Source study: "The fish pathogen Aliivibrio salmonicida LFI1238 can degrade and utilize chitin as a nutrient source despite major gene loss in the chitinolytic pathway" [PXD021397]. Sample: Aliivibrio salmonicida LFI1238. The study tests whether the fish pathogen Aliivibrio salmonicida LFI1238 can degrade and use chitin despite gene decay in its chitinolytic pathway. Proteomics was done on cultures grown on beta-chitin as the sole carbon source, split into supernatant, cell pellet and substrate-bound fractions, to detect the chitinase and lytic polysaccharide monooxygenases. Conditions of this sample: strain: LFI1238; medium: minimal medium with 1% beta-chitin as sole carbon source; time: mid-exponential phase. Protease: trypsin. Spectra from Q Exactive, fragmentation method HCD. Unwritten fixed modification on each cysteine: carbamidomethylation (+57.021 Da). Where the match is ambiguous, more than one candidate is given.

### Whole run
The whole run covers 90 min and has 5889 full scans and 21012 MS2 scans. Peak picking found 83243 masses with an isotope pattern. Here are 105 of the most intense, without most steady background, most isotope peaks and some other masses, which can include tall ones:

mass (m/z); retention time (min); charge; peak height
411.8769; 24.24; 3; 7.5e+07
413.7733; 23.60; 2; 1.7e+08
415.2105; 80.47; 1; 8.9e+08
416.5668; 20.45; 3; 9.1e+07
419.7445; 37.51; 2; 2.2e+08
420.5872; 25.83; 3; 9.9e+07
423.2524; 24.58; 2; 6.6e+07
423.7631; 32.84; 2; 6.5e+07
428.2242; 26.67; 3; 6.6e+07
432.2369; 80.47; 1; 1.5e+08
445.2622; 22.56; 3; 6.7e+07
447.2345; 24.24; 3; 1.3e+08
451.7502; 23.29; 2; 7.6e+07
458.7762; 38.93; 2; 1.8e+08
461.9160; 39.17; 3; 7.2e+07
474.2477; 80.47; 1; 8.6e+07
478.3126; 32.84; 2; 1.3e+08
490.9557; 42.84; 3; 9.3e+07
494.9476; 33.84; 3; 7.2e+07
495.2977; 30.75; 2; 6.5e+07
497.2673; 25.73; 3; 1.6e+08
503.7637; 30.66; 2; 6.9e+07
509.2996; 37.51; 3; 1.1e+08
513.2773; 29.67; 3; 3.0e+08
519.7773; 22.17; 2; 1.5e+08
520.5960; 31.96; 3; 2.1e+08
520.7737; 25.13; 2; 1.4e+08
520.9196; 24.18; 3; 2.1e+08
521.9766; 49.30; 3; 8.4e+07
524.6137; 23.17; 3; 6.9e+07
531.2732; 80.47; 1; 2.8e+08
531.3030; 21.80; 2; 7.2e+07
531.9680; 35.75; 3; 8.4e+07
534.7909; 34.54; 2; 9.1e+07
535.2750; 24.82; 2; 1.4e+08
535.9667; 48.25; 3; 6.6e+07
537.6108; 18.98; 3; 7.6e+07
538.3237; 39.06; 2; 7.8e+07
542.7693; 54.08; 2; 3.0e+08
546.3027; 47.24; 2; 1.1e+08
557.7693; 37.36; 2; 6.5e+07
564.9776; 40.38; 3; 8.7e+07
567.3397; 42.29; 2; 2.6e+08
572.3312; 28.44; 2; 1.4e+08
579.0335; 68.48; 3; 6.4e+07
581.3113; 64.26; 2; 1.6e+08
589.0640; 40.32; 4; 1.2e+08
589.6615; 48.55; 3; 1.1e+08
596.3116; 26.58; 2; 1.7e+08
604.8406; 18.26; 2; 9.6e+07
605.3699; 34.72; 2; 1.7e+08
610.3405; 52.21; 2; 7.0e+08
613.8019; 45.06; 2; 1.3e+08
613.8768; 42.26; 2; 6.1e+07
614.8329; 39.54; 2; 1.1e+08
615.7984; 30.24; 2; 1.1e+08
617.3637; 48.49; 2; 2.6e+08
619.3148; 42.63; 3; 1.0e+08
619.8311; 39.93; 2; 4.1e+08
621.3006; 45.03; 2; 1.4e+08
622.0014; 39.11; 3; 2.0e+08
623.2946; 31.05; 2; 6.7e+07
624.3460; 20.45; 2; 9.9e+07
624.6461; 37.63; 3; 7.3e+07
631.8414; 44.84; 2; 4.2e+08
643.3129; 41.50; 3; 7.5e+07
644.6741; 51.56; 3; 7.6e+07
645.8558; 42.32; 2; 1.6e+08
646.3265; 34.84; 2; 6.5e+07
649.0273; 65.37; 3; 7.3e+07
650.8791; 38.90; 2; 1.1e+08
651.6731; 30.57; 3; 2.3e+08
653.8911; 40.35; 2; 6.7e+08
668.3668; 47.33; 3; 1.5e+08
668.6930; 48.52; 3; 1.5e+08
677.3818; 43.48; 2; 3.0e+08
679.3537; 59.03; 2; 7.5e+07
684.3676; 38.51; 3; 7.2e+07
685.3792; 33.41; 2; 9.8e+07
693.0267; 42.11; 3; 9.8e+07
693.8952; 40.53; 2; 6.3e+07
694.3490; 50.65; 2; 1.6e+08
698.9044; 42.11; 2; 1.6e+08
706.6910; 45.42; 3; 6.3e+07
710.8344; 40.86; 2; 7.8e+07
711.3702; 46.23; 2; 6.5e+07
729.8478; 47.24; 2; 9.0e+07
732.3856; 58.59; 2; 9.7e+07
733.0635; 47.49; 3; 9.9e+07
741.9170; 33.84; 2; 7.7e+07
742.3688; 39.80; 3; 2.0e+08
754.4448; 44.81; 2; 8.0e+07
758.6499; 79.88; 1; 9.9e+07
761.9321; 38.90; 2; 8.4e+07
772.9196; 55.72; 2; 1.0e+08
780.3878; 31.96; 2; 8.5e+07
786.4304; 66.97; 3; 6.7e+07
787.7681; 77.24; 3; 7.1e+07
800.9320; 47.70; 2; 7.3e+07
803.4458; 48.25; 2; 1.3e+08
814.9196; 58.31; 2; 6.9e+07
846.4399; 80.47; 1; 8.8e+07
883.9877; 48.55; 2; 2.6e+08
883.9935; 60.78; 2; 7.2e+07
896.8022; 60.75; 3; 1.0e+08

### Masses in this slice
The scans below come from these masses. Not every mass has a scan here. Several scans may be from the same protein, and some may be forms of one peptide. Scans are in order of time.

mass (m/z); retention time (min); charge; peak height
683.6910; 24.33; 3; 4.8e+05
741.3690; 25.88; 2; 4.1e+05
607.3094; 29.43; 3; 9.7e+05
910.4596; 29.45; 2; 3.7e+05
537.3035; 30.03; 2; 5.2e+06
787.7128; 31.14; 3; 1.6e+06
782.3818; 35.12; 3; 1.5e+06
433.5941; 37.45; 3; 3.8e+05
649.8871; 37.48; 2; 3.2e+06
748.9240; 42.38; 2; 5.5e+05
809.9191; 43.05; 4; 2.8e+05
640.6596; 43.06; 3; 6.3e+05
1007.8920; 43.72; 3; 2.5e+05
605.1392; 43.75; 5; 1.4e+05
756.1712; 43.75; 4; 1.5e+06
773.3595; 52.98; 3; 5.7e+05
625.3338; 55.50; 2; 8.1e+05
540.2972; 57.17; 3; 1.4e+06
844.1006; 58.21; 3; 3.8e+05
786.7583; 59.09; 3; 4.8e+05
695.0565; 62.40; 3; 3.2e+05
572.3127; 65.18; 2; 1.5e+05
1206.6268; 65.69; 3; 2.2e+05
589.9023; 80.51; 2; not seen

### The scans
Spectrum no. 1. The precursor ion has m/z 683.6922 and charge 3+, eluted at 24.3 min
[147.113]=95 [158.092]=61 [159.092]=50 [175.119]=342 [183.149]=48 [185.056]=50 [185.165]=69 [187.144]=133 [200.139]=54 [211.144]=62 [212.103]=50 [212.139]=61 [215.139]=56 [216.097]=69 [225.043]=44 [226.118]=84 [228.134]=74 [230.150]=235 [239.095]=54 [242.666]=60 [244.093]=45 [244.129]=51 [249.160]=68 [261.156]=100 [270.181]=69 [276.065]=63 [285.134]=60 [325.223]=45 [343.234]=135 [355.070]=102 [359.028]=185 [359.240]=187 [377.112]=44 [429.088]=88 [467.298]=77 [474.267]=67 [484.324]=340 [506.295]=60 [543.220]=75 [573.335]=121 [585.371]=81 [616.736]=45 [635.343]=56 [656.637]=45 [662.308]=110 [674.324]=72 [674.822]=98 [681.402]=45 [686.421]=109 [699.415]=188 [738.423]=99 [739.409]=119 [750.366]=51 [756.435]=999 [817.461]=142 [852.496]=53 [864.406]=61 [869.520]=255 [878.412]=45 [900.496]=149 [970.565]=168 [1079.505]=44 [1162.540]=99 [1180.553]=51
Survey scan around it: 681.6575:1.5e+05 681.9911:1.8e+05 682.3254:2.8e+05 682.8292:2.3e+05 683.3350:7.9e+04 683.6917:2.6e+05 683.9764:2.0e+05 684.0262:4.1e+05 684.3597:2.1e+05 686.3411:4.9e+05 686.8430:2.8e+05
Explained peaks:
mz,ion
175.119,y1
484.324,y4
242.666,y4(2+)
585.371,y5
699.415,y6
756.435,y7
869.520,y8
970.565,y9
230.150,b2
343.234,b3
506.295,b4
635.343,b5
750.366,b6
864.406,b7
1079.505,b9
1180.553,b10
158.092,y1-NH3
467.298,y4-NH3
681.402,y6-H2O
738.423,y7-H2O
739.409,y7-NH3
852.496,y8-NH3
212.139,b2-H2O
325.223,b3-H2O
1162.540,b10-H2O
183.149,int PL-CO
187.144,int TI-CO
211.144,int PL
215.139,int TI
216.097,int SQ
Interpretation: TKIYEDNSQTIGNTPLVR, probability 0.99

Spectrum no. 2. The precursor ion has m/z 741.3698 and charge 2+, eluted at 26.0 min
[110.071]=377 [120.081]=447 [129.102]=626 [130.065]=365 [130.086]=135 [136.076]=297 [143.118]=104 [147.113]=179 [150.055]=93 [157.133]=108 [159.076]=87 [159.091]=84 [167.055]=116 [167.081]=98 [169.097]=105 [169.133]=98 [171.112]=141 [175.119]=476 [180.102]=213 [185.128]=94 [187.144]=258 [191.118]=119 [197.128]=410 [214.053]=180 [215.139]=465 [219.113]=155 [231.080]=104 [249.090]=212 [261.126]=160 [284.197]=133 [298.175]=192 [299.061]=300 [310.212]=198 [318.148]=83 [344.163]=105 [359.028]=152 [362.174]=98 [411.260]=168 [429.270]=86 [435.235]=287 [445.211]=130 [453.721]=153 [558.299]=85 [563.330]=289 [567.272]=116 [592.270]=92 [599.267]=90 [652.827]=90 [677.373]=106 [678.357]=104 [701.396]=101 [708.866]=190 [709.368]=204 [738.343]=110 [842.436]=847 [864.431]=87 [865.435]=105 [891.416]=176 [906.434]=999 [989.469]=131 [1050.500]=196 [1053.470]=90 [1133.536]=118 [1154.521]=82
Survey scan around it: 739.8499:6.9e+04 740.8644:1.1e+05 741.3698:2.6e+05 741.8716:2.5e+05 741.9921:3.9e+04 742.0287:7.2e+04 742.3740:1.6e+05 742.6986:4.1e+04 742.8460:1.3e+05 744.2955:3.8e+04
Explained peaks:
mz,ion
175.119,y1
738.343,y6
906.434,y8
453.721,y8(2+)
1053.470,y9
1154.521,y10
215.139,b2
429.270,b4
842.436,y8-CH4SO
445.211,y8-NH3(2+)
989.469,y9-CH4SO
197.128,b2-H2O
310.212,b3-H2O
411.260,b4-H2O
558.299,b5-H2O
187.144,a2
709.368,parent-CH4SO(2+)
344.163,int LTM(ox)-H2O
362.174,int LTM(ox)
Interpretation: LTLTM(ox)PASM(ox)SLER, probability 0.99

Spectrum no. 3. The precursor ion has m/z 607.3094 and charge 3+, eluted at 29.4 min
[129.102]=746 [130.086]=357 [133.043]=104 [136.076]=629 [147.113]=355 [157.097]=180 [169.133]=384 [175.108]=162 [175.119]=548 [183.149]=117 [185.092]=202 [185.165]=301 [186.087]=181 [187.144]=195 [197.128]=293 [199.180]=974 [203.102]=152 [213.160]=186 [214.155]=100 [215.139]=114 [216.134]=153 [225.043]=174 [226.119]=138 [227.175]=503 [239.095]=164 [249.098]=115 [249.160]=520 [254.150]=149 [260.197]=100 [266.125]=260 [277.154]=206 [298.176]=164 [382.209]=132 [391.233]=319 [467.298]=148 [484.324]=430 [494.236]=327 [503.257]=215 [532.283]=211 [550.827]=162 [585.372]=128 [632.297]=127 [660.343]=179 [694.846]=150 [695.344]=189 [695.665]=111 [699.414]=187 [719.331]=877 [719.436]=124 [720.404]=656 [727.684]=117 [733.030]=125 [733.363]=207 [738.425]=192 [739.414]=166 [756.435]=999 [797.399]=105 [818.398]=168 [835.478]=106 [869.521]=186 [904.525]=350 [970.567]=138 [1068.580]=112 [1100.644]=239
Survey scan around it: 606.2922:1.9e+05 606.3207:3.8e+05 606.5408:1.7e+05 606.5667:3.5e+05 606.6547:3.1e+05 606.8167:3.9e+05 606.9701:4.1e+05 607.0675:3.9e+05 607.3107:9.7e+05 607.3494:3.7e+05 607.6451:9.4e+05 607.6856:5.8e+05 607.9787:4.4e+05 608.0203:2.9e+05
Against scan 1, the neutral mass is about 229.15 Da lighter. Shared peaks include that scan's y1, y4, y5, y6, y7, y8 and y9. Shifted by that mass: scan 1's b4 to 277.154 (b2 here).
Explained peaks:
mz,ion
175.119,y1
484.324,y4
585.372,y5
699.414,y6
756.435,y7
869.521,y8
970.567,y9
277.154,b2
467.298,y4-NH3
738.425,y7-H2O
739.414,y7-NH3
249.160,a2
136.076,imm(Y)
Interpretation: IYEDNSQTIGNTPLVR, probability 0.99
Probably co-isolated: HQVEILPVGQISKPFK/3 at m/z 607.35, with y1 147.113, b2 266.125, y3 391.233, b4 494.236, b6 720.404, y8 904.525, y10 1100.644

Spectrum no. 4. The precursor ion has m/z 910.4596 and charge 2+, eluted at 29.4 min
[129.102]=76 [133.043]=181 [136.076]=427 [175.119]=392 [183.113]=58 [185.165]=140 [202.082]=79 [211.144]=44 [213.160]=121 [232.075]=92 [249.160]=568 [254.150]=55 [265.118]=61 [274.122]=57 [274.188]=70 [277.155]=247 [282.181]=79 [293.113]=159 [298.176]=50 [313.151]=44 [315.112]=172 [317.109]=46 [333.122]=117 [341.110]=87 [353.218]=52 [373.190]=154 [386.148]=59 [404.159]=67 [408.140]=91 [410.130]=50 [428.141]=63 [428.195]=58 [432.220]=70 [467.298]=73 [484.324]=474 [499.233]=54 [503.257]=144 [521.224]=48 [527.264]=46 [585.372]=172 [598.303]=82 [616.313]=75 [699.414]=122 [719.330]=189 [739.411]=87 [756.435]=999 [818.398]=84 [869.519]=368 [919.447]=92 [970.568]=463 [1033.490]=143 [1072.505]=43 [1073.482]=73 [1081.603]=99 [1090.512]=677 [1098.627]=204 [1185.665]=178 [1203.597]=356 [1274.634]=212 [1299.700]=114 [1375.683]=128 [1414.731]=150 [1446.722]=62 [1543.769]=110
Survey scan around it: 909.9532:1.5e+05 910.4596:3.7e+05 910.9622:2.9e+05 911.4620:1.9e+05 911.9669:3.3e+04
Same neutral mass as scan 3, in a different charge state and at about the same time. Shared peaks include that scan's b2, y1, y4, y5, y6, y7, y8 and y9.
Explained peaks:
mz,ion
175.119,y1
274.188,y2
484.324,y4
585.372,y5
699.414,y6
756.435,y7
869.519,y8
970.568,y9
1098.627,y10
1185.665,y11
1299.700,y12
1414.731,y13
1543.769,y14
277.155,b2
521.224,b4
467.298,y4-NH3
739.411,y7-NH3
1081.603,y10-NH3
249.160,a2
185.165,int LV-CO
202.082,int NS
211.144,int PL
213.160,int LV
265.118,int YE-CO
293.113,int YE
313.151,int NTP
317.109,int DNS
408.140,int YED
136.076,imm(Y)
Interpretation: IYEDNSQTIGNTPLVR, probability 0.95

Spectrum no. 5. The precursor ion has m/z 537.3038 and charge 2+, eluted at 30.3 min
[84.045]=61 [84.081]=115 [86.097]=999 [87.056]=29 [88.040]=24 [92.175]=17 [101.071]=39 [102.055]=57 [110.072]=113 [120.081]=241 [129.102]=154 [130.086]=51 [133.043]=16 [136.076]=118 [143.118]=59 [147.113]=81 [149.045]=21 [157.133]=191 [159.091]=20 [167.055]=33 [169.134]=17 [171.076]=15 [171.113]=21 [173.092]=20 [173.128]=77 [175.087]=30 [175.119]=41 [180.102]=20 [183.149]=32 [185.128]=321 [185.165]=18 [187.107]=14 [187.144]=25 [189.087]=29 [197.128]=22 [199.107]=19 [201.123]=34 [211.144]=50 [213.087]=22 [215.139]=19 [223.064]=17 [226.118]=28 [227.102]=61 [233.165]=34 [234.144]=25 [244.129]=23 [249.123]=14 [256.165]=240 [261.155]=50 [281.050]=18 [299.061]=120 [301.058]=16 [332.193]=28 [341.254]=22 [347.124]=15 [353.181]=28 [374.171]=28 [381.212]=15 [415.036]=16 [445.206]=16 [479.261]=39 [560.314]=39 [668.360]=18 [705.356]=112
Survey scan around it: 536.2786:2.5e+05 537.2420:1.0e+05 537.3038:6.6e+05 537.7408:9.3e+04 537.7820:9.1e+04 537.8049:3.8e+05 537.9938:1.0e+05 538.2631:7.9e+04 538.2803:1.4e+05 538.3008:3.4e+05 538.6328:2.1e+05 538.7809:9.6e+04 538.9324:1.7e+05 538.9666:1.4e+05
Explained peaks:
mz,ion
147.113,y1
261.155,y2
332.193,y3
479.261,y4
705.356,y6
353.181,y6(2+)
185.128,b2
256.165,b3
129.102,y1-H2O
130.086,y1-NH3
244.129,y2-NH3
157.133,a2
183.149,int LP-CO
199.107,int PE-CO
211.144,int LP
227.102,int PE
374.171,int PEF
445.206,int PEFA
84.045,imm(E-H2O)
84.081,imm(K-NH3)
86.097,imm(L/I)
87.056,imm(N)
102.055,imm(E)
120.081,imm(F)
Interpretation: IAALPEFANK, probability 0.99

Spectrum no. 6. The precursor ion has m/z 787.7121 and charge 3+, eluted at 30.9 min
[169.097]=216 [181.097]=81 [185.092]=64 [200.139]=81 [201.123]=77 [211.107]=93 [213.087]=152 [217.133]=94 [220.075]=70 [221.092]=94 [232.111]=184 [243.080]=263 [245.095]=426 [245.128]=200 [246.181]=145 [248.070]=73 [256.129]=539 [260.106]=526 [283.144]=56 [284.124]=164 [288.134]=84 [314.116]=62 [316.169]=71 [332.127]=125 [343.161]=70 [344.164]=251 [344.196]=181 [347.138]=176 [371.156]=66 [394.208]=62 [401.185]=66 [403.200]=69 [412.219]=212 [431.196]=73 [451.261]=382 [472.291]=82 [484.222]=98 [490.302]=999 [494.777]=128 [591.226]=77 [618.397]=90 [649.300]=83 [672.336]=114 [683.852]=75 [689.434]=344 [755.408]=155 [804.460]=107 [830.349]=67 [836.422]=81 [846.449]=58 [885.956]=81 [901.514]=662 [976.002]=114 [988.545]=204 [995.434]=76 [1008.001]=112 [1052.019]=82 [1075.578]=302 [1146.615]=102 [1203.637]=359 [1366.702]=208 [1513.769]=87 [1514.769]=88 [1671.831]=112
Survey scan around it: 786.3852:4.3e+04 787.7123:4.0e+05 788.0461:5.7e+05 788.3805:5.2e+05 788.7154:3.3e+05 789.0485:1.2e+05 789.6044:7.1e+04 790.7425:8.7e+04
Explained peaks:
mz,ion
246.181,y2
490.302,y4
618.397,y5
689.434,y6
804.460,y7
901.514,y8
451.261,y8(2+)
988.545,y9
494.777,y9(2+)
1075.578,y10
1146.615,y11
1203.637,y12
1366.702,y13
683.852,y13(2+)
1513.769,y14
1671.831,y16
836.422,y16(2+)
885.956,y17(2+)
1008.001,y19(2+)
672.336,y19(3+)
260.106,b2
347.138,b3
591.226,b5
995.434,b9
472.291,y4-H2O
976.002,y19-CH4SO(2+)
830.349,b8-H2O
232.111,a2
185.092,int SP
200.139,int AK
213.087,int PD
217.133,int PF-CO
220.075,int CS-CO
221.092,int YG
245.095,int PM(ox)
245.128,int PF
248.070,int CS
284.124,int PDA
314.116,int SPM(ox)-H2O
332.127,int SPM(ox)
343.161,int ASSP
344.164,int PM(ox)V
344.196,int PFV
371.156,int SPDA
401.185,int PM(ox)VG
412.219,int PDAK
431.196,int SPM(ox)V
649.300,int PM(ox)VGTF
1514.769,y14 13C
Interpretation: VCSPM(ox)VGTFYGASSPDAKPFVK, probability 0.99

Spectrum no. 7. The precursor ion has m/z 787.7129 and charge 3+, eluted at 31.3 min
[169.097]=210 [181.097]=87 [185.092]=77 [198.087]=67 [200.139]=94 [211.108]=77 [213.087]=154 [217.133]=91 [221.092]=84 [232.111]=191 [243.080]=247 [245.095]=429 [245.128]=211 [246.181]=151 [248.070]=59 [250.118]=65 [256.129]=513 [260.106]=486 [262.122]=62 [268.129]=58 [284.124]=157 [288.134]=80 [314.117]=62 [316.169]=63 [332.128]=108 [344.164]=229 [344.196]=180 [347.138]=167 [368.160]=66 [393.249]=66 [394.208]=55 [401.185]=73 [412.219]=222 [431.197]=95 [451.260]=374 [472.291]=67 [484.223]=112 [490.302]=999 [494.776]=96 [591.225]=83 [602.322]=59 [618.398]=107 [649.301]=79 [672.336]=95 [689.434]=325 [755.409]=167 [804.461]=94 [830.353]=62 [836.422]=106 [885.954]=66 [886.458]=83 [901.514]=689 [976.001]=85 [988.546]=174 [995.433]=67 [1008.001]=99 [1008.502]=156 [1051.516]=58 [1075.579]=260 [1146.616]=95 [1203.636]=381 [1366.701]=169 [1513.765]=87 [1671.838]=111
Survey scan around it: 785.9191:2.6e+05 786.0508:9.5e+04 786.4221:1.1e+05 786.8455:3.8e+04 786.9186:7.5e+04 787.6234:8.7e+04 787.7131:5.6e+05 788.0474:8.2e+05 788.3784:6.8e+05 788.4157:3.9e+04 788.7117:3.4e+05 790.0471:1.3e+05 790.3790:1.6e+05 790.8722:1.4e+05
The same precursor as scan 6 and at about the same time. Shared peaks include scan 6's y12, y13, y14, y16, y16(2+), y17(2+), y19(2+) and y19(3+).
Explained peaks:
mz,ion
246.181,y2
393.249,y3
490.302,y4
618.398,y5
689.434,y6
804.461,y7
901.514,y8
451.260,y8(2+)
988.546,y9
494.776,y9(2+)
1075.579,y10
1146.616,y11
1203.636,y12
602.322,y12(2+)
1366.701,y13
1513.765,y14
1671.838,y16
836.422,y16(2+)
885.954,y17(2+)
1008.001,y19(2+)
672.336,y19(3+)
1051.516,y20(2+)
260.106,b2
347.138,b3
591.225,b5
995.433,b9
472.291,y4-H2O
976.001,y19-CH4SO(2+)
830.353,b8-H2O
232.111,a2
185.092,int SP
200.139,int AK
213.087,int PD
217.133,int PF-CO
221.092,int YG
245.095,int PM(ox)
245.128,int PF
248.070,int CS
284.124,int PDA
314.117,int SPM(ox)-H2O
332.128,int SPM(ox)
344.164,int PM(ox)V
344.196,int PFV
368.160,int FYG
401.185,int PM(ox)VG
412.219,int PDAK
431.197,int SPM(ox)V
649.301,int PM(ox)VGTF
886.458,y17(2+) 13C
1008.502,y19(2+) 13C
Interpretation: VCSPM(ox)VGTFYGASSPDAKPFVK, probability 0.99

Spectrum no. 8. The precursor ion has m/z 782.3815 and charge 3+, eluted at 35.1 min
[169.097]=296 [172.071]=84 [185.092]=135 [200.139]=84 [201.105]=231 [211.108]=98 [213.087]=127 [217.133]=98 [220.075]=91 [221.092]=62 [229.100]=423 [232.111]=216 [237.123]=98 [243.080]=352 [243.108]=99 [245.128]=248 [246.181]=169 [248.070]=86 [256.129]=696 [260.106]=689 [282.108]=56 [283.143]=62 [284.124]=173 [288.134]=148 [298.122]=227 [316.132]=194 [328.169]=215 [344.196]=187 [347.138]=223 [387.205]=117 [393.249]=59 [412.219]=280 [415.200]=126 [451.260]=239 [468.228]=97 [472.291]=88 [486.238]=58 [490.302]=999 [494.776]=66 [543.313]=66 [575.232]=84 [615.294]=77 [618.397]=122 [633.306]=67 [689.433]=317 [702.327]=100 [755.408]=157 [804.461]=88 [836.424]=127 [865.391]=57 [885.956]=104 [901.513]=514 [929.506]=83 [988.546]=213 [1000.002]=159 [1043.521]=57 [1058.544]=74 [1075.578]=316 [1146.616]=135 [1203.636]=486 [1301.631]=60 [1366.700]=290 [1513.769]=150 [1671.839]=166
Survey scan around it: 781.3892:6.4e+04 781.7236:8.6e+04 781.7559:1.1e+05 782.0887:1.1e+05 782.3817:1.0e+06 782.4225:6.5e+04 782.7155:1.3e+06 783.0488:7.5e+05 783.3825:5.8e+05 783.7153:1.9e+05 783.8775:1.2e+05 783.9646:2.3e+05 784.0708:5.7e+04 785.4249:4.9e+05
Against scan 6, the neutral mass is about 15.99 Da lighter. The peaks in common include scan 6's y10, y11, y12, y13, y14, y16, y16(2+) and y17(2+). Shifted by that mass, divided by the ion's charge: scan 6's b5 to 575.232, y19(2+) to 1000.002.
Explained peaks:
mz,ion
246.181,y2
393.249,y3
490.302,y4
618.397,y5
689.433,y6
804.461,y7
901.513,y8
451.260,y8(2+)
988.546,y9
494.776,y9(2+)
1075.578,y10
1146.616,y11
1203.636,y12
1366.700,y13
1513.769,y14
1671.839,y16
836.424,y16(2+)
885.956,y17(2+)
1000.002,y19(2+)
1043.521,y20(2+)
260.106,b2
347.138,b3
575.232,b5
472.291,y4-H2O
1058.544,y10-NH3
232.111,a2
185.092,int SP
200.139,int AK
201.105,int PM-CO
213.087,int PD
217.133,int PF-CO
220.075,int CS-CO
221.092,int YG
229.100,int PM
245.128,int PF
248.070,int CS
284.124,int PDA
298.122,int SPM-H2O
316.132,int SPM
328.169,int PMV
344.196,int PFV
412.219,int PDAK
415.200,int SPMV
486.238,int PMVGT
633.306,int PMVGTF
Interpretation: VCSPMVGTFYGASSPDAKPFVK, probability 0.99

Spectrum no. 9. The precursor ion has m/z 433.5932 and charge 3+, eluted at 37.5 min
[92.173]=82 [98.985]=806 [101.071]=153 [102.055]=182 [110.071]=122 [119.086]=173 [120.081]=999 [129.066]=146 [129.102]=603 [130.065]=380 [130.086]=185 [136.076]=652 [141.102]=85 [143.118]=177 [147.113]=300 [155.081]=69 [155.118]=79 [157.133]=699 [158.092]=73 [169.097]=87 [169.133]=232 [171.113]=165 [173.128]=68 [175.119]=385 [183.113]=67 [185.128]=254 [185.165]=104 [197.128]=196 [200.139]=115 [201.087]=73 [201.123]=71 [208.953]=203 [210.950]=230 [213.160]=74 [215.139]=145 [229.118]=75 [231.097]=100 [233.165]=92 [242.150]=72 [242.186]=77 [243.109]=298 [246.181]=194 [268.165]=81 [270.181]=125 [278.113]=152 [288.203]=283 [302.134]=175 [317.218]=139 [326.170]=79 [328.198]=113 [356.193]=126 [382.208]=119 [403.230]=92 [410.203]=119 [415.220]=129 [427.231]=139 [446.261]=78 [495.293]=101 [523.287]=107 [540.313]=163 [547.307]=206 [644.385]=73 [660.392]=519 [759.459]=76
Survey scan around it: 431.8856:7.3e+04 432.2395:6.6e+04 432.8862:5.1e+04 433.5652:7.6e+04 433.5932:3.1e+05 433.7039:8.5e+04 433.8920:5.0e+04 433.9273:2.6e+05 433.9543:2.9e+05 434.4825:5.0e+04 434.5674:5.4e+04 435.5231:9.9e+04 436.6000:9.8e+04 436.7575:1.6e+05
Explained peaks:
mz,ion
147.113,y1
246.181,y2
317.218,y3
446.261,y4
547.307,y5
660.392,y6
759.459,y7
185.128,b2
242.150,b3
427.231,b5
540.313,b6
129.102,y1-H2O
130.086,y1-NH3
410.203,b5-NH3
523.287,b6-NH3
157.133,a2
243.109,int GAN
302.134,int TEA
356.193,int LGAN
415.220,int LTEA
102.055,imm(E)
Interpretation: ALGANLVLTEAVK, probability 0.99

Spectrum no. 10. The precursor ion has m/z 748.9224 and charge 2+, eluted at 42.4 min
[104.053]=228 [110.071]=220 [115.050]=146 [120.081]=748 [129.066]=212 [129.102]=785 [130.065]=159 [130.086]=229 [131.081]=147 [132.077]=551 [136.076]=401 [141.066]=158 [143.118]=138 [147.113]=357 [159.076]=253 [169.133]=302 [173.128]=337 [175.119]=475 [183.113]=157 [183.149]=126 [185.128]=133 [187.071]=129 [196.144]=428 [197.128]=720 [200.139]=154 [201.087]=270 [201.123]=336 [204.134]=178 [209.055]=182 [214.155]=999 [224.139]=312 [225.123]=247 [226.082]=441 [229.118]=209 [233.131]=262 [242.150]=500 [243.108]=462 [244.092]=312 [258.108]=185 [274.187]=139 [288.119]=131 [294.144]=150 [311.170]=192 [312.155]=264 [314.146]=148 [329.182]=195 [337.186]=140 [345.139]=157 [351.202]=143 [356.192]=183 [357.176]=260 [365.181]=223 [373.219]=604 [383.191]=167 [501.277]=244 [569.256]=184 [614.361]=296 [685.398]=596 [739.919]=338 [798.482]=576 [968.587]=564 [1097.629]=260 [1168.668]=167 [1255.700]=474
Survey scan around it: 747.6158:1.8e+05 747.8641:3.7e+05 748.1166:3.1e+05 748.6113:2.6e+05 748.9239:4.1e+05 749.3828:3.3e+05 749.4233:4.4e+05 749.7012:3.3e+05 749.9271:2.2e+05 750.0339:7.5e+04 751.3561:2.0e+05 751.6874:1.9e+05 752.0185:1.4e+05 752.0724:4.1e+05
Explained peaks:
mz,ion
175.119,y1
373.219,y3
501.277,y4
614.361,y5
685.398,y6
798.482,y7
968.587,y9
1097.629,y10
1168.668,y11
1255.700,y12
242.150,b2
329.182,b3
356.192,y3-NH3
224.139,b2-H2O
225.123,b2-NH3
311.170,b3-H2O
312.155,b3-NH3
383.191,b4-NH3
569.256,b6-NH3
214.155,a2
739.919,parent-H2O(2+)
131.081,int SA-CO
141.066,int SA-H2O
159.076,int SA
173.128,int LS-CO
183.113,int LS-H2O
185.128,int LA
187.071,int EG
201.087,int AE
201.123,int LS
258.108,int AEG
288.119,int SAE
345.139,int SAEG
Interpretation: QLSAEGLLALQPTR, probability 0.99

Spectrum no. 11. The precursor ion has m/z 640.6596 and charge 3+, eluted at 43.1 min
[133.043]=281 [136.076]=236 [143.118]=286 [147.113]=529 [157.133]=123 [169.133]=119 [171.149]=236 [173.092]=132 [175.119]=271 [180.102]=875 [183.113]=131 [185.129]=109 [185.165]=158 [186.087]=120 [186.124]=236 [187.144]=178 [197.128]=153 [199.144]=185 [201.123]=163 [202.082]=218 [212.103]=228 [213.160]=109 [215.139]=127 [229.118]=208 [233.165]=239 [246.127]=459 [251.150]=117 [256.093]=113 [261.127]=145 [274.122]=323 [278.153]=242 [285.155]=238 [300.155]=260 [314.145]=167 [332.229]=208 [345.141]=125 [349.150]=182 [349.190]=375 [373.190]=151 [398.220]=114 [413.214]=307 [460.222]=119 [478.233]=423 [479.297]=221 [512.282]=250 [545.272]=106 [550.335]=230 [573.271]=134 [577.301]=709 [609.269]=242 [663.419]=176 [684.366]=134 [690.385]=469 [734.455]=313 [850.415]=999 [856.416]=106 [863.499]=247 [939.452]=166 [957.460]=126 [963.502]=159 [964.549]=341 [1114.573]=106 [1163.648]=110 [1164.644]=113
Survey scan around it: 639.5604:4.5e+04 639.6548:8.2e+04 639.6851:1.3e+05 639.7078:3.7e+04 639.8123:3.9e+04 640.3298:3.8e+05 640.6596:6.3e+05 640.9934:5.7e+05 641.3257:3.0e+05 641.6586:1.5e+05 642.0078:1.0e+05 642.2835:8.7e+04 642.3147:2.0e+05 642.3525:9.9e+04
Explained peaks:
mz,ion
147.113,y1
278.153,y2
349.190,y3
478.233,y4
577.301,y5
690.385,y6
850.415,y7
963.502,y8
285.155,b3
413.214,b4
512.282,b5
684.366,b7
856.416,b9
957.460,b10
261.127,y2-NH3
460.222,y4-H2O
939.452,b10-H2O
300.155,int VEA
314.145,int GQQ
345.141,int TAGD
373.190,int CIV
133.043,imm(C(cam))
Interpretation: VGQQVTAGDTLCIVEAMK, probability 0.99
Probably co-isolated: LM(ox)SNFFAQTEALAFGKK/3 at m/z 640.33, with y3 332.229, y4 479.297, y5 550.335, b5 609.269, y6 663.419, y7 734.455, y8 863.499, y9 964.549, y11 1163.648

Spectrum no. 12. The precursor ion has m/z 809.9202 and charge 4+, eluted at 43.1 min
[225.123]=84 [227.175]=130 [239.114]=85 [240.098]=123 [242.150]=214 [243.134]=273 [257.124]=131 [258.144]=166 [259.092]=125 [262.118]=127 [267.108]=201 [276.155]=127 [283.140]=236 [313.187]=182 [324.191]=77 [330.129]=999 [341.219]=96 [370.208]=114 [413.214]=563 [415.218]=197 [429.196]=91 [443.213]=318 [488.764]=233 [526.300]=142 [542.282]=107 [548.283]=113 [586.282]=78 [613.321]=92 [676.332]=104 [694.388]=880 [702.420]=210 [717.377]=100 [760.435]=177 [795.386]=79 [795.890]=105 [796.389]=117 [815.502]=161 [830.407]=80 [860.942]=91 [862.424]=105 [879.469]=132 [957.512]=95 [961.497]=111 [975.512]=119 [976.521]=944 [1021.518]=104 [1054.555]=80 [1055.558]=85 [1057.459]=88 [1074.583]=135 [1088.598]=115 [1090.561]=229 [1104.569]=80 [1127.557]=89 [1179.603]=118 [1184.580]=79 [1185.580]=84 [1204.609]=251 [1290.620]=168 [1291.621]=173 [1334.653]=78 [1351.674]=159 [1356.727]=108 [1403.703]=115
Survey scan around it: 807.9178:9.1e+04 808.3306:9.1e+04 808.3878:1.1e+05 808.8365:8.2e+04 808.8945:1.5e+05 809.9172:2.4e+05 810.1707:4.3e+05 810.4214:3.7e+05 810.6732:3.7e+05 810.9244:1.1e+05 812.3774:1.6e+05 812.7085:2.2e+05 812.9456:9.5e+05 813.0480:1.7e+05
Explained peaks:
mz,ion
276.155,y2
413.214,y3
526.300,y4
694.388,y6
879.469,y8
976.521,y9
488.764,y9(2+)
1090.561,y10
1204.609,y11
1351.674,y12
860.942,y15(2+)
1055.558,y18(2+)
330.129,b3
443.213,b4
542.282,b5
613.321,b6
1127.557,b11
1290.620,b12
1403.703,b13
1179.603,b21(2+)
258.144,y2-H2O
1334.653,y12-NH3
795.386,y14-H2O(2+)
795.890,y14-NH3(2+)
415.218,a4
225.123,int EI-H2O
227.175,int LL
239.114,int HE-CO
242.150,int LQ
243.134,int EI
257.124,int QQ
259.092,int EE
262.118,int FN
267.108,int HE
283.140,int NPA
313.187,int PSK
370.208,int LQQ
548.283,int PAIHE
702.420,int PSKYLL
796.389,y14-NH3(2+) 13C
1291.621,b12 13C
Interpretation: AEEIVASDPSKYLLLQQFNNPANPAIHEK, probability 0.99

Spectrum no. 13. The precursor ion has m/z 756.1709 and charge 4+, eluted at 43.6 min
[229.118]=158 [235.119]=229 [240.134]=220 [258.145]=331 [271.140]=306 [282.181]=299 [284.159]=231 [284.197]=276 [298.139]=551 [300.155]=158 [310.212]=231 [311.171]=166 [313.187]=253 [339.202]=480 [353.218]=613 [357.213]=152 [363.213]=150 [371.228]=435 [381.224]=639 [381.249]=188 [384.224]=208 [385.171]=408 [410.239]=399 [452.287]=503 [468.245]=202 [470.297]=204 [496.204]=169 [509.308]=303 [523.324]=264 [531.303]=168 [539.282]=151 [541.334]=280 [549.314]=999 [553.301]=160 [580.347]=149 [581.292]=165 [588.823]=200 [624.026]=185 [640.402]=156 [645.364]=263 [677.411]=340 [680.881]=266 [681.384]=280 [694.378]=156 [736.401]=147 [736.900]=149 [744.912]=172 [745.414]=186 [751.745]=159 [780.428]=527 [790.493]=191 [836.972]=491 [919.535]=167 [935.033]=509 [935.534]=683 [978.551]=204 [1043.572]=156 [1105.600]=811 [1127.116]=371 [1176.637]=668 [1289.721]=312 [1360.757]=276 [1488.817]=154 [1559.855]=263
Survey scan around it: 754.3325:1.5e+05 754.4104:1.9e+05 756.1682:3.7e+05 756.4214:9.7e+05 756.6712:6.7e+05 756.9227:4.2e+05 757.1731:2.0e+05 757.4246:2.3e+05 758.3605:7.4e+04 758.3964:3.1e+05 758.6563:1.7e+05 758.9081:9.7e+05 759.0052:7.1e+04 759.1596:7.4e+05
Explained peaks:
mz,ion
381.224,y3
549.314,y5
677.411,y6
790.493,y7
919.535,y8
1105.600,y10
553.301,y10(2+)
1176.637,y11
588.823,y11(2+)
1289.721,y12
645.364,y12(2+)
1360.757,y13
680.881,y13(2+)
1488.817,y14
744.912,y14(2+)
1559.855,y15
780.428,y15(2+)
836.972,y16(2+)
935.033,y18(2+)
978.551,y19(2+)
1127.116,y22(2+)
751.745,y22(3+)
284.197,b3
371.228,b4
470.297,b5
541.334,b6
640.402,b7
363.213,y3-H2O
736.401,y14-NH3(2+)
353.218,b4-H2O
452.287,b5-H2O
523.324,b6-H2O
229.118,int VE
235.119,int PH
240.134,int SVA-H2O
258.145,int SVA
271.140,int AQA
284.159,int SPV
298.139,int EPA
300.155,int AVE
310.212,int PVI
313.187,int IAQ
357.213,int SVAV
381.249,int PVIA
384.224,int IAQA
385.171,int PAES
509.308,int PVIAQ
580.347,int PVIAQA
581.292,int PAESPV
681.384,y13(2+) 13C
736.900,y14-NH3(2+) 13C
745.414,y14(2+) 13C
935.534,y18(2+) 13C
Interpretation: AVLSVAVEPAESPVIAQALAGEEIKPAPHK, probability 0.99

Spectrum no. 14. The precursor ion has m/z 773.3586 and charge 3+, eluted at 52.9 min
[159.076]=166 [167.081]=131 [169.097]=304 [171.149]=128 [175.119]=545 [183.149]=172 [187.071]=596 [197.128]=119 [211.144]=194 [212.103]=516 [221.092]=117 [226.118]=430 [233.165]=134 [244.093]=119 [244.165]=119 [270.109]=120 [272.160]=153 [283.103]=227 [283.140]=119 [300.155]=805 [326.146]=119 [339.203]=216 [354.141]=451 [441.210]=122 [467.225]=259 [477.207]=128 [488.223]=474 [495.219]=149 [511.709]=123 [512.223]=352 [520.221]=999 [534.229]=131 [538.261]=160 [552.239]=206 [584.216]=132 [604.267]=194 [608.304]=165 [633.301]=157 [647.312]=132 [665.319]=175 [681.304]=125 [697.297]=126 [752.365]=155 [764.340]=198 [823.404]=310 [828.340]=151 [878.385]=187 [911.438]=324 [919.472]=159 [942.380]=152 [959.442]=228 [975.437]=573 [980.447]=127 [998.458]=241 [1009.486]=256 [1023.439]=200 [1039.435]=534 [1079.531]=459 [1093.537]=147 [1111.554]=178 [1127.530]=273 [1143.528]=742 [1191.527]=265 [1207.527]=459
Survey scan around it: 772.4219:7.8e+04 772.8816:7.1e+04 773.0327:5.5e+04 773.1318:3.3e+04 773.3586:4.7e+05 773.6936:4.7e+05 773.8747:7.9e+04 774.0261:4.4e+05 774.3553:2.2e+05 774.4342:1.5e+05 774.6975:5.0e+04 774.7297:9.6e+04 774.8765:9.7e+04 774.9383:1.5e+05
Explained peaks: none made
Interpretation: none found

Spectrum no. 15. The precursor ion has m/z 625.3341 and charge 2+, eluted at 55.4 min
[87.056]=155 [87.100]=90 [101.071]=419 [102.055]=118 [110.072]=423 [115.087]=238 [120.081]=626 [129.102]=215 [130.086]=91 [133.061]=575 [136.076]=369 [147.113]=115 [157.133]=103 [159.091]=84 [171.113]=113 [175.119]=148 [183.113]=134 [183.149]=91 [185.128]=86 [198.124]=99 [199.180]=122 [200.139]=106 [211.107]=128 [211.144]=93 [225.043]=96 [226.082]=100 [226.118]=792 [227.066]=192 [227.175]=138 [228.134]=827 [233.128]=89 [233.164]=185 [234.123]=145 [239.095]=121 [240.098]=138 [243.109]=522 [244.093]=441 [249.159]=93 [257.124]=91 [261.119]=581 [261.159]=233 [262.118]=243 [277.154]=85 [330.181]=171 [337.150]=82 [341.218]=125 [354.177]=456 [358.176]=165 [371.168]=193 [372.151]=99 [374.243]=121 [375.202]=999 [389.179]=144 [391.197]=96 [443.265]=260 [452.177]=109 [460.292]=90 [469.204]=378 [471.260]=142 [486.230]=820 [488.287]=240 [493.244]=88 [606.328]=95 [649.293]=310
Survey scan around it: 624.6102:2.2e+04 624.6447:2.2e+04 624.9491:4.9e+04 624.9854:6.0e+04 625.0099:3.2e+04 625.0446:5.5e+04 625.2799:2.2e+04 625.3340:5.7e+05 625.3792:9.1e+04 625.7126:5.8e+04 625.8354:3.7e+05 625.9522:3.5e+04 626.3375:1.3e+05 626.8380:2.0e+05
Explained peaks:
mz,ion
133.061,y1
261.119,y2
389.179,y3
486.230,y4
649.293,y5
228.134,b2
375.202,b3
488.287,b4
243.109,y2-H2O
244.093,y2-NH3
371.168,y3-H2O
372.151,y3-NH3
469.204,y4-NH3
211.107,b2-NH3
358.176,b3-NH3
471.260,b4-NH3
200.139,a2
460.292,a4
198.124,int PQ-CO
199.180,int LL-CO
226.118,int PQ
227.175,int LL
233.164,int FL-CO
234.123,int NF-CO
249.159,int LY-CO
257.124,int QQ
261.159,int FL
262.118,int NF
277.154,int LY
354.177,int PQQ
374.243,int FLL
87.056,imm(N)
101.071,imm(Q)
120.081,imm(F)
136.076,imm(Y)
Interpretation: LNFLLYPQQN, probability 0.99

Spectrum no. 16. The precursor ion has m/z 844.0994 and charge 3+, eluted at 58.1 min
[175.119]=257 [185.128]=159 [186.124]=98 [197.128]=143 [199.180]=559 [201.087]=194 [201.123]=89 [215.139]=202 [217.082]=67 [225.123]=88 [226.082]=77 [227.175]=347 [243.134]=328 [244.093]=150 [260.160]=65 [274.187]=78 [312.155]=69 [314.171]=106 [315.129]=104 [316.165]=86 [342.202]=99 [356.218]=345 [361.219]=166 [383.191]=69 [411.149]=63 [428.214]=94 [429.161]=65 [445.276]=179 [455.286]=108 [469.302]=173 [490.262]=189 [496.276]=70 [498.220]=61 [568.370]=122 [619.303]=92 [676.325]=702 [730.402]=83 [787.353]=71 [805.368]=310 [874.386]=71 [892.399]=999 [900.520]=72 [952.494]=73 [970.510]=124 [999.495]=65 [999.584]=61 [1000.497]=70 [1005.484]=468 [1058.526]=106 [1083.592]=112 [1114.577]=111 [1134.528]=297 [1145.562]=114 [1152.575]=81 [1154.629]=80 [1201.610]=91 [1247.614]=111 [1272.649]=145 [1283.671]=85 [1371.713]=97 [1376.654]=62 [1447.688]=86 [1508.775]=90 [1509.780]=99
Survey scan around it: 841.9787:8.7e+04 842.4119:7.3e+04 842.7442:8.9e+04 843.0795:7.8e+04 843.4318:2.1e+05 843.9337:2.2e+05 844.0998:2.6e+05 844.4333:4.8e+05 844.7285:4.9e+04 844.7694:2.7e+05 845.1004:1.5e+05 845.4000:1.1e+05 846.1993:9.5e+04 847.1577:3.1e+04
Explained peaks:
mz,ion
175.119,y1
274.187,y2
361.219,y3
490.262,y4
619.303,y5
676.325,y6
805.368,y7
892.399,y8
1005.484,y9
1134.528,y10
1247.614,y11
1376.654,y12
1447.688,y13
227.175,b2
356.218,b3
469.302,b4
568.370,b5
970.510,b9
1083.592,b10
1154.629,b11
1283.671,b12
787.353,y7-H2O
874.386,y8-H2O
952.494,b9-H2O
199.180,a2
185.128,int IA
201.087,int AE
201.123,int IS
215.139,int IE-CO
217.082,int ES
225.123,int IE-H2O
243.134,int IE
314.171,int IAE
342.202,int ELV
455.286,int IELV
Interpretation: LIELVEESGIAELEISEGEESVR, probability 0.99

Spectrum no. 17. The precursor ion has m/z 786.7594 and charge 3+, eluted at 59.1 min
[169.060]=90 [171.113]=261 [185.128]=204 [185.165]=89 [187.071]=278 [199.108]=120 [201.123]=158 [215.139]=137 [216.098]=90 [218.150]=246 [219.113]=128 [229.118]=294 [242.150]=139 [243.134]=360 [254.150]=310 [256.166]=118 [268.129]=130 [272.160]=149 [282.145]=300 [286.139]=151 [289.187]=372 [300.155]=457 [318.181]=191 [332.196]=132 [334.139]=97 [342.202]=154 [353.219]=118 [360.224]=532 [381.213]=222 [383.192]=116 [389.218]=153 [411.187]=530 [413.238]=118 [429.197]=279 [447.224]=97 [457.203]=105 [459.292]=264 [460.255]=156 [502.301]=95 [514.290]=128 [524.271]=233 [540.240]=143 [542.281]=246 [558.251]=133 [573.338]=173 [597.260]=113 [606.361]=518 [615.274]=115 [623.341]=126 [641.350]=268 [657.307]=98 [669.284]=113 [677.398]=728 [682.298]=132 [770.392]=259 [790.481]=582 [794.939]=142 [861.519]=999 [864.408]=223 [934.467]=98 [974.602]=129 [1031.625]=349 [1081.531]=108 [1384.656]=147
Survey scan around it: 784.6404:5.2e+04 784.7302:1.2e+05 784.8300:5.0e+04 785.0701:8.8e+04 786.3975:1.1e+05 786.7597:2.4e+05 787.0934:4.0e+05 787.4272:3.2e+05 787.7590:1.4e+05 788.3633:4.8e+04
Explained peaks:
mz,ion
218.150,y2
289.187,y3
360.224,y4
459.292,y5
606.361,y6
677.398,y7
790.481,y8
861.519,y9
974.602,y10
1031.625,y11
794.939,y17(2+)
187.071,b2
300.155,b3
429.197,b4
542.281,b5
641.350,b6
770.392,b7
1384.656,b14
201.123,y2-NH3
169.060,b2-H2O
282.145,b3-H2O
411.187,b4-H2O
524.271,b5-H2O
623.341,b6-H2O
272.160,a3
514.290,a5
171.113,int GI
185.128,int IA
199.108,int PT
215.139,int IE-CO
216.098,int NT
219.113,int AF
229.118,int VE
242.150,int GIA
243.134,int IE
256.166,int ALA
268.129,int PTS-H2O
286.139,int PTS
318.181,int AFV
332.196,int LAF
342.202,int ELV
389.218,int AFVA
413.238,int GIEL
457.203,int PTSGN
558.251,int PTSGNT
Interpretation: EGIELVEPTSGNTGIALAFVAAAK, probability 0.99

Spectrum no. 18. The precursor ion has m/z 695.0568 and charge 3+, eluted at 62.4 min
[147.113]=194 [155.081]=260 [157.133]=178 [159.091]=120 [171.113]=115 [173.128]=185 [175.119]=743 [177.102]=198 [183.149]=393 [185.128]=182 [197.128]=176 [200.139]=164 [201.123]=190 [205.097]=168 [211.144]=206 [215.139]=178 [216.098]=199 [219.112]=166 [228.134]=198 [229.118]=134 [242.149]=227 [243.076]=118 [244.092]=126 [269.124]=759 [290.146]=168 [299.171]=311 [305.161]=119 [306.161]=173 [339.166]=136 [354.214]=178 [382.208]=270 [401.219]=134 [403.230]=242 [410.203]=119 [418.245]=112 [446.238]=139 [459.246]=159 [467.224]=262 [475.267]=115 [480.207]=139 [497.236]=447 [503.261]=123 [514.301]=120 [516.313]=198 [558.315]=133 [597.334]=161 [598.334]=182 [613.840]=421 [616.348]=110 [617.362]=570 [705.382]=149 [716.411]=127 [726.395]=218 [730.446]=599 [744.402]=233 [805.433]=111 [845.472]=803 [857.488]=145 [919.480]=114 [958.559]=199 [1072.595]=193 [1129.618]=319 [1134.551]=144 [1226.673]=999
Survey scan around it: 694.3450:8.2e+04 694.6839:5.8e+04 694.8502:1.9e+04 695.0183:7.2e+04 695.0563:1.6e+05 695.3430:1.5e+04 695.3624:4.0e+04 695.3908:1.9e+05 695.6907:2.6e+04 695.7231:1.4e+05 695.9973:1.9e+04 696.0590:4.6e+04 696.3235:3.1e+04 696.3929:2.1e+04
Explained peaks:
mz,ion
175.119,y1
290.146,y2
403.230,y3
516.313,y4
617.362,y5
730.446,y6
845.472,y7
958.559,y8
1072.595,y9
1129.618,y10
1226.673,y11
613.840,y11(2+)
242.149,b2
299.171,b3
597.334,b7
744.402,b8
857.488,b9
726.395,b8-H2O
716.411,a8
155.081,int PG
171.113,int GI
177.102,int GF-CO
183.149,int IP-CO
197.128,int LT-H2O
200.139,int NL-CO
201.123,int LD-CO
205.097,int GF
211.144,int IP
215.139,int LT
228.134,int NL
229.118,int LD
269.124,int PGN
382.208,int IPGN
497.236,int PGNLD
Interpretation: IQGIGAGFIPGNLDLTLIDR, probability 0.99

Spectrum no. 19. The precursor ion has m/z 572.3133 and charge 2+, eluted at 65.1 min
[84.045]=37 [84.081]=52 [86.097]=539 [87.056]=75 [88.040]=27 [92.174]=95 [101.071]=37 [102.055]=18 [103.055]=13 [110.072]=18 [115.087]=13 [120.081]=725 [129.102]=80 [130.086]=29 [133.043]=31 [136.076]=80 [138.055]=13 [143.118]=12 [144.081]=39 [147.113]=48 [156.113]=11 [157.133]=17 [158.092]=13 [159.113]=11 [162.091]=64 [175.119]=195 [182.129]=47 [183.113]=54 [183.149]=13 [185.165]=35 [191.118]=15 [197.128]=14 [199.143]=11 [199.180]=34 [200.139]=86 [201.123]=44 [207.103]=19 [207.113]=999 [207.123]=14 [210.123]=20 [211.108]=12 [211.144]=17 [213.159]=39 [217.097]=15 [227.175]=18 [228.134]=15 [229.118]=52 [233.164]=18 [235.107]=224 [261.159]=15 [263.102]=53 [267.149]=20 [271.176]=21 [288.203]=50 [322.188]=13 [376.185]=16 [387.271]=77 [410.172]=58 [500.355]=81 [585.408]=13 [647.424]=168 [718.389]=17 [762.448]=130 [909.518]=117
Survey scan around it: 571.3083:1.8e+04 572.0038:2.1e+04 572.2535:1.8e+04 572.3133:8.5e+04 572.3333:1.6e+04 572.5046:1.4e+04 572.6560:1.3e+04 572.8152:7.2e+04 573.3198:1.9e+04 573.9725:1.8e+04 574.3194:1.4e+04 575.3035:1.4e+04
Explained peaks:
mz,ion
175.119,y1
288.203,y2
387.271,y3
500.355,y4
647.424,y5
762.448,y6
909.518,y7
235.107,b2
158.092,y1-NH3
271.176,y2-NH3
217.097,b2-H2O
207.113,a2
185.165,int LV-CO
213.159,int LV
233.164,int FL-CO
261.159,int FL
263.102,int FD
376.185,int DFL
410.172,int FFD
86.097,imm(L/I)
88.040,imm(D)
120.081,imm(F)
Interpretation: SFFDFLVLR, probability 0.99

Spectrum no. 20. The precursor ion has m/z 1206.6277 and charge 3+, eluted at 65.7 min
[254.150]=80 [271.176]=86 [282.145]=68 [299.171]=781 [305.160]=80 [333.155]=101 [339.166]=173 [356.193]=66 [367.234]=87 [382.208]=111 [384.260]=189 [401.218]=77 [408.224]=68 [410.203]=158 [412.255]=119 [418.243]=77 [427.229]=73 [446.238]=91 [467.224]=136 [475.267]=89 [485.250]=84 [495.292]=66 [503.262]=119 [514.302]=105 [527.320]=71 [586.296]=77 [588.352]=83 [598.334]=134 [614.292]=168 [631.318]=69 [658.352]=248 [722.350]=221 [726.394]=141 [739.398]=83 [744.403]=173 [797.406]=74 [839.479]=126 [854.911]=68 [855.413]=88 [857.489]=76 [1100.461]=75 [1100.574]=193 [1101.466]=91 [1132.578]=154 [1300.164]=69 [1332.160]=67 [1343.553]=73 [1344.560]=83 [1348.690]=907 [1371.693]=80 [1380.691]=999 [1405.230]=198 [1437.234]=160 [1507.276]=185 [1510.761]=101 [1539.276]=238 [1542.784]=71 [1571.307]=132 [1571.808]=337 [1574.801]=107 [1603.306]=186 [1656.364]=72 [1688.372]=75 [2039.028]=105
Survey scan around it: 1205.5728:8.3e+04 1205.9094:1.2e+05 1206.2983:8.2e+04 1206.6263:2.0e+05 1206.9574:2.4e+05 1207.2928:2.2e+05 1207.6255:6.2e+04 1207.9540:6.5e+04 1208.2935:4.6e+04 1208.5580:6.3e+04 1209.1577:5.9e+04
Explained peaks:
mz,ion
722.350,y6
854.911,y15(2+)
1132.578,y20(2+)
1332.160,y24(2+)
1380.691,y25(2+)
1437.234,y26(2+)
1510.761,y27(2+)
1539.276,y28(2+)
1574.801,y29(2+)
1603.306,y30(2+)
1688.372,y32(2+)
299.171,b3
412.255,b4
744.403,b8
857.489,b9
658.352,y6-CH4SO
1100.574,y20-CH4SO(2+)
1300.164,y24-CH4SO(2+)
1348.690,y25-CH4SO(2+)
1371.693,y25-H2O(2+)
1405.230,y26-CH4SO(2+)
1507.276,y28-CH4SO(2+)
1571.307,y30-CH4SO(2+)
1656.364,y32-CH4SO(2+)
282.145,b3-NH3
726.394,b8-H2O
839.479,b9-H2O
271.176,a3
384.260,a4
333.155,int GAGF
356.193,int QGIG
382.208,int IPGN
855.413,y15(2+) 13C
1571.808,y30-CH4SO(2+) 13C
Interpretation: IQGIGAGFIPGNLDLTLIDRVEAVTSEDSIEM(ox)AR via the M+1 peak, probability 0.90

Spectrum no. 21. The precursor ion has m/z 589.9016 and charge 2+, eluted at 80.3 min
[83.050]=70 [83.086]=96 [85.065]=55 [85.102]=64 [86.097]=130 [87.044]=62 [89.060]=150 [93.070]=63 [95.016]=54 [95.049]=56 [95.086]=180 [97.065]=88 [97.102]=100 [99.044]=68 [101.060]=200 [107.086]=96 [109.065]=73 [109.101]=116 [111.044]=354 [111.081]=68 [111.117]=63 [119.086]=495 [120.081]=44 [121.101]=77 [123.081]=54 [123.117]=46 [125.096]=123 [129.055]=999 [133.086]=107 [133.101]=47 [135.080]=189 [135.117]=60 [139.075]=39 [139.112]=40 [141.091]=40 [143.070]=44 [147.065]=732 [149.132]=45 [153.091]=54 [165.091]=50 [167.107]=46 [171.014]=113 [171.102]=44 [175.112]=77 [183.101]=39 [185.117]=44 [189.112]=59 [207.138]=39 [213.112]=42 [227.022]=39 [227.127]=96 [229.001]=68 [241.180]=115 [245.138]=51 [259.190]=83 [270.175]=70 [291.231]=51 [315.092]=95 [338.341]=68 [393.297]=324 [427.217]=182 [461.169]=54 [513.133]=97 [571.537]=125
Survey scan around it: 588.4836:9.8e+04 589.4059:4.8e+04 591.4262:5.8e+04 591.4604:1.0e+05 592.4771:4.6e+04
Explained peaks: none made
Interpretation: no peptide assigned

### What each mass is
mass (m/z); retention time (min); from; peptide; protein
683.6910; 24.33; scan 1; TKIYEDNSQTIGNTPLVR; cysK
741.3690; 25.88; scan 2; LTLTM(ox)PASM(ox)SLER; cysK
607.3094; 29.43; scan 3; IYEDNSQTIGNTPLVR; cysK
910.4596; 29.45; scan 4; IYEDNSQTIGNTPLVR; cysK
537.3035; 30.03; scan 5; IAALPEFANK; cysK
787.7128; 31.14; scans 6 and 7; VCSPM(ox)VGTFYGASSPDAKPFVK; accB
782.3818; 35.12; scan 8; VCSPMVGTFYGASSPDAKPFVK; accB
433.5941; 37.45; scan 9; ALGANLVLTEAVK; cysK
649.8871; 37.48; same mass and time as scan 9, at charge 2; ALGANLVLTEAVK; cysK
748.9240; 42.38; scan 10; QLSAEGLLALQPTR; huvB
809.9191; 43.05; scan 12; AEEIVASDPSKYLLLQQFNNPANPAIHEK; cysK
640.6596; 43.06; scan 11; VGQQVTAGDTLCIVEAMK; accB
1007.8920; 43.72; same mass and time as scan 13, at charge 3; AVLSVAVEPAESPVIAQALAGEEIKPAPHK; cysK
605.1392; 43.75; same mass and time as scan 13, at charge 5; AVLSVAVEPAESPVIAQALAGEEIKPAPHK; cysK
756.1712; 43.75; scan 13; AVLSVAVEPAESPVIAQALAGEEIKPAPHK; cysK
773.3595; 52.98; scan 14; unlabelled; -
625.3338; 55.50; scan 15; LNFLLYPQQN; huvB
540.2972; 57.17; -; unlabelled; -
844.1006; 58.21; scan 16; LIELVEESGIAELEISEGEESVR; accB
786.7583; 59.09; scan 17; EGIELVEPTSGNTGIALAFVAAAK; cysK
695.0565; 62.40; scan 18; IQGIGAGFIPGNLDLTLIDR; cysK
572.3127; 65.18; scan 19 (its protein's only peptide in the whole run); SFFDFLVLR; xerC (rests on one peptide)
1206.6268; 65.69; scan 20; IQGIGAGFIPGNLDLTLIDRVEAVTSEDSIEM(ox)AR via the M+1 peak; cysK
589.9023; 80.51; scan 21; unlabelled; -

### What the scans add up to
- Scans 1, 2, 3, 4, 5, 9, 12, 13, 17, 18 and 20: 10 peptides of Cysteine synthase (cysK, B6EJQ9). These scans cover residues 2-19, 61-84, 88-100, 106-118, 127-155, 196-259 and 283-292 of its 322 residues.
- Scans 6, 7, 8, 11 and 16: 3 peptides of Biotin carboxyl carrier protein of acetyl-CoA carboxylase (accB, B6ENA1). These scans cover residues 9-31 and 78-117 of its 151 residues.
- Scans 10 and 15: 2 peptides of Heme transporter protein HuvB, putative periplasmic binding protein (huvB, B6EN28). These scans cover residues 76-89 and 281-290 of its 290 residues.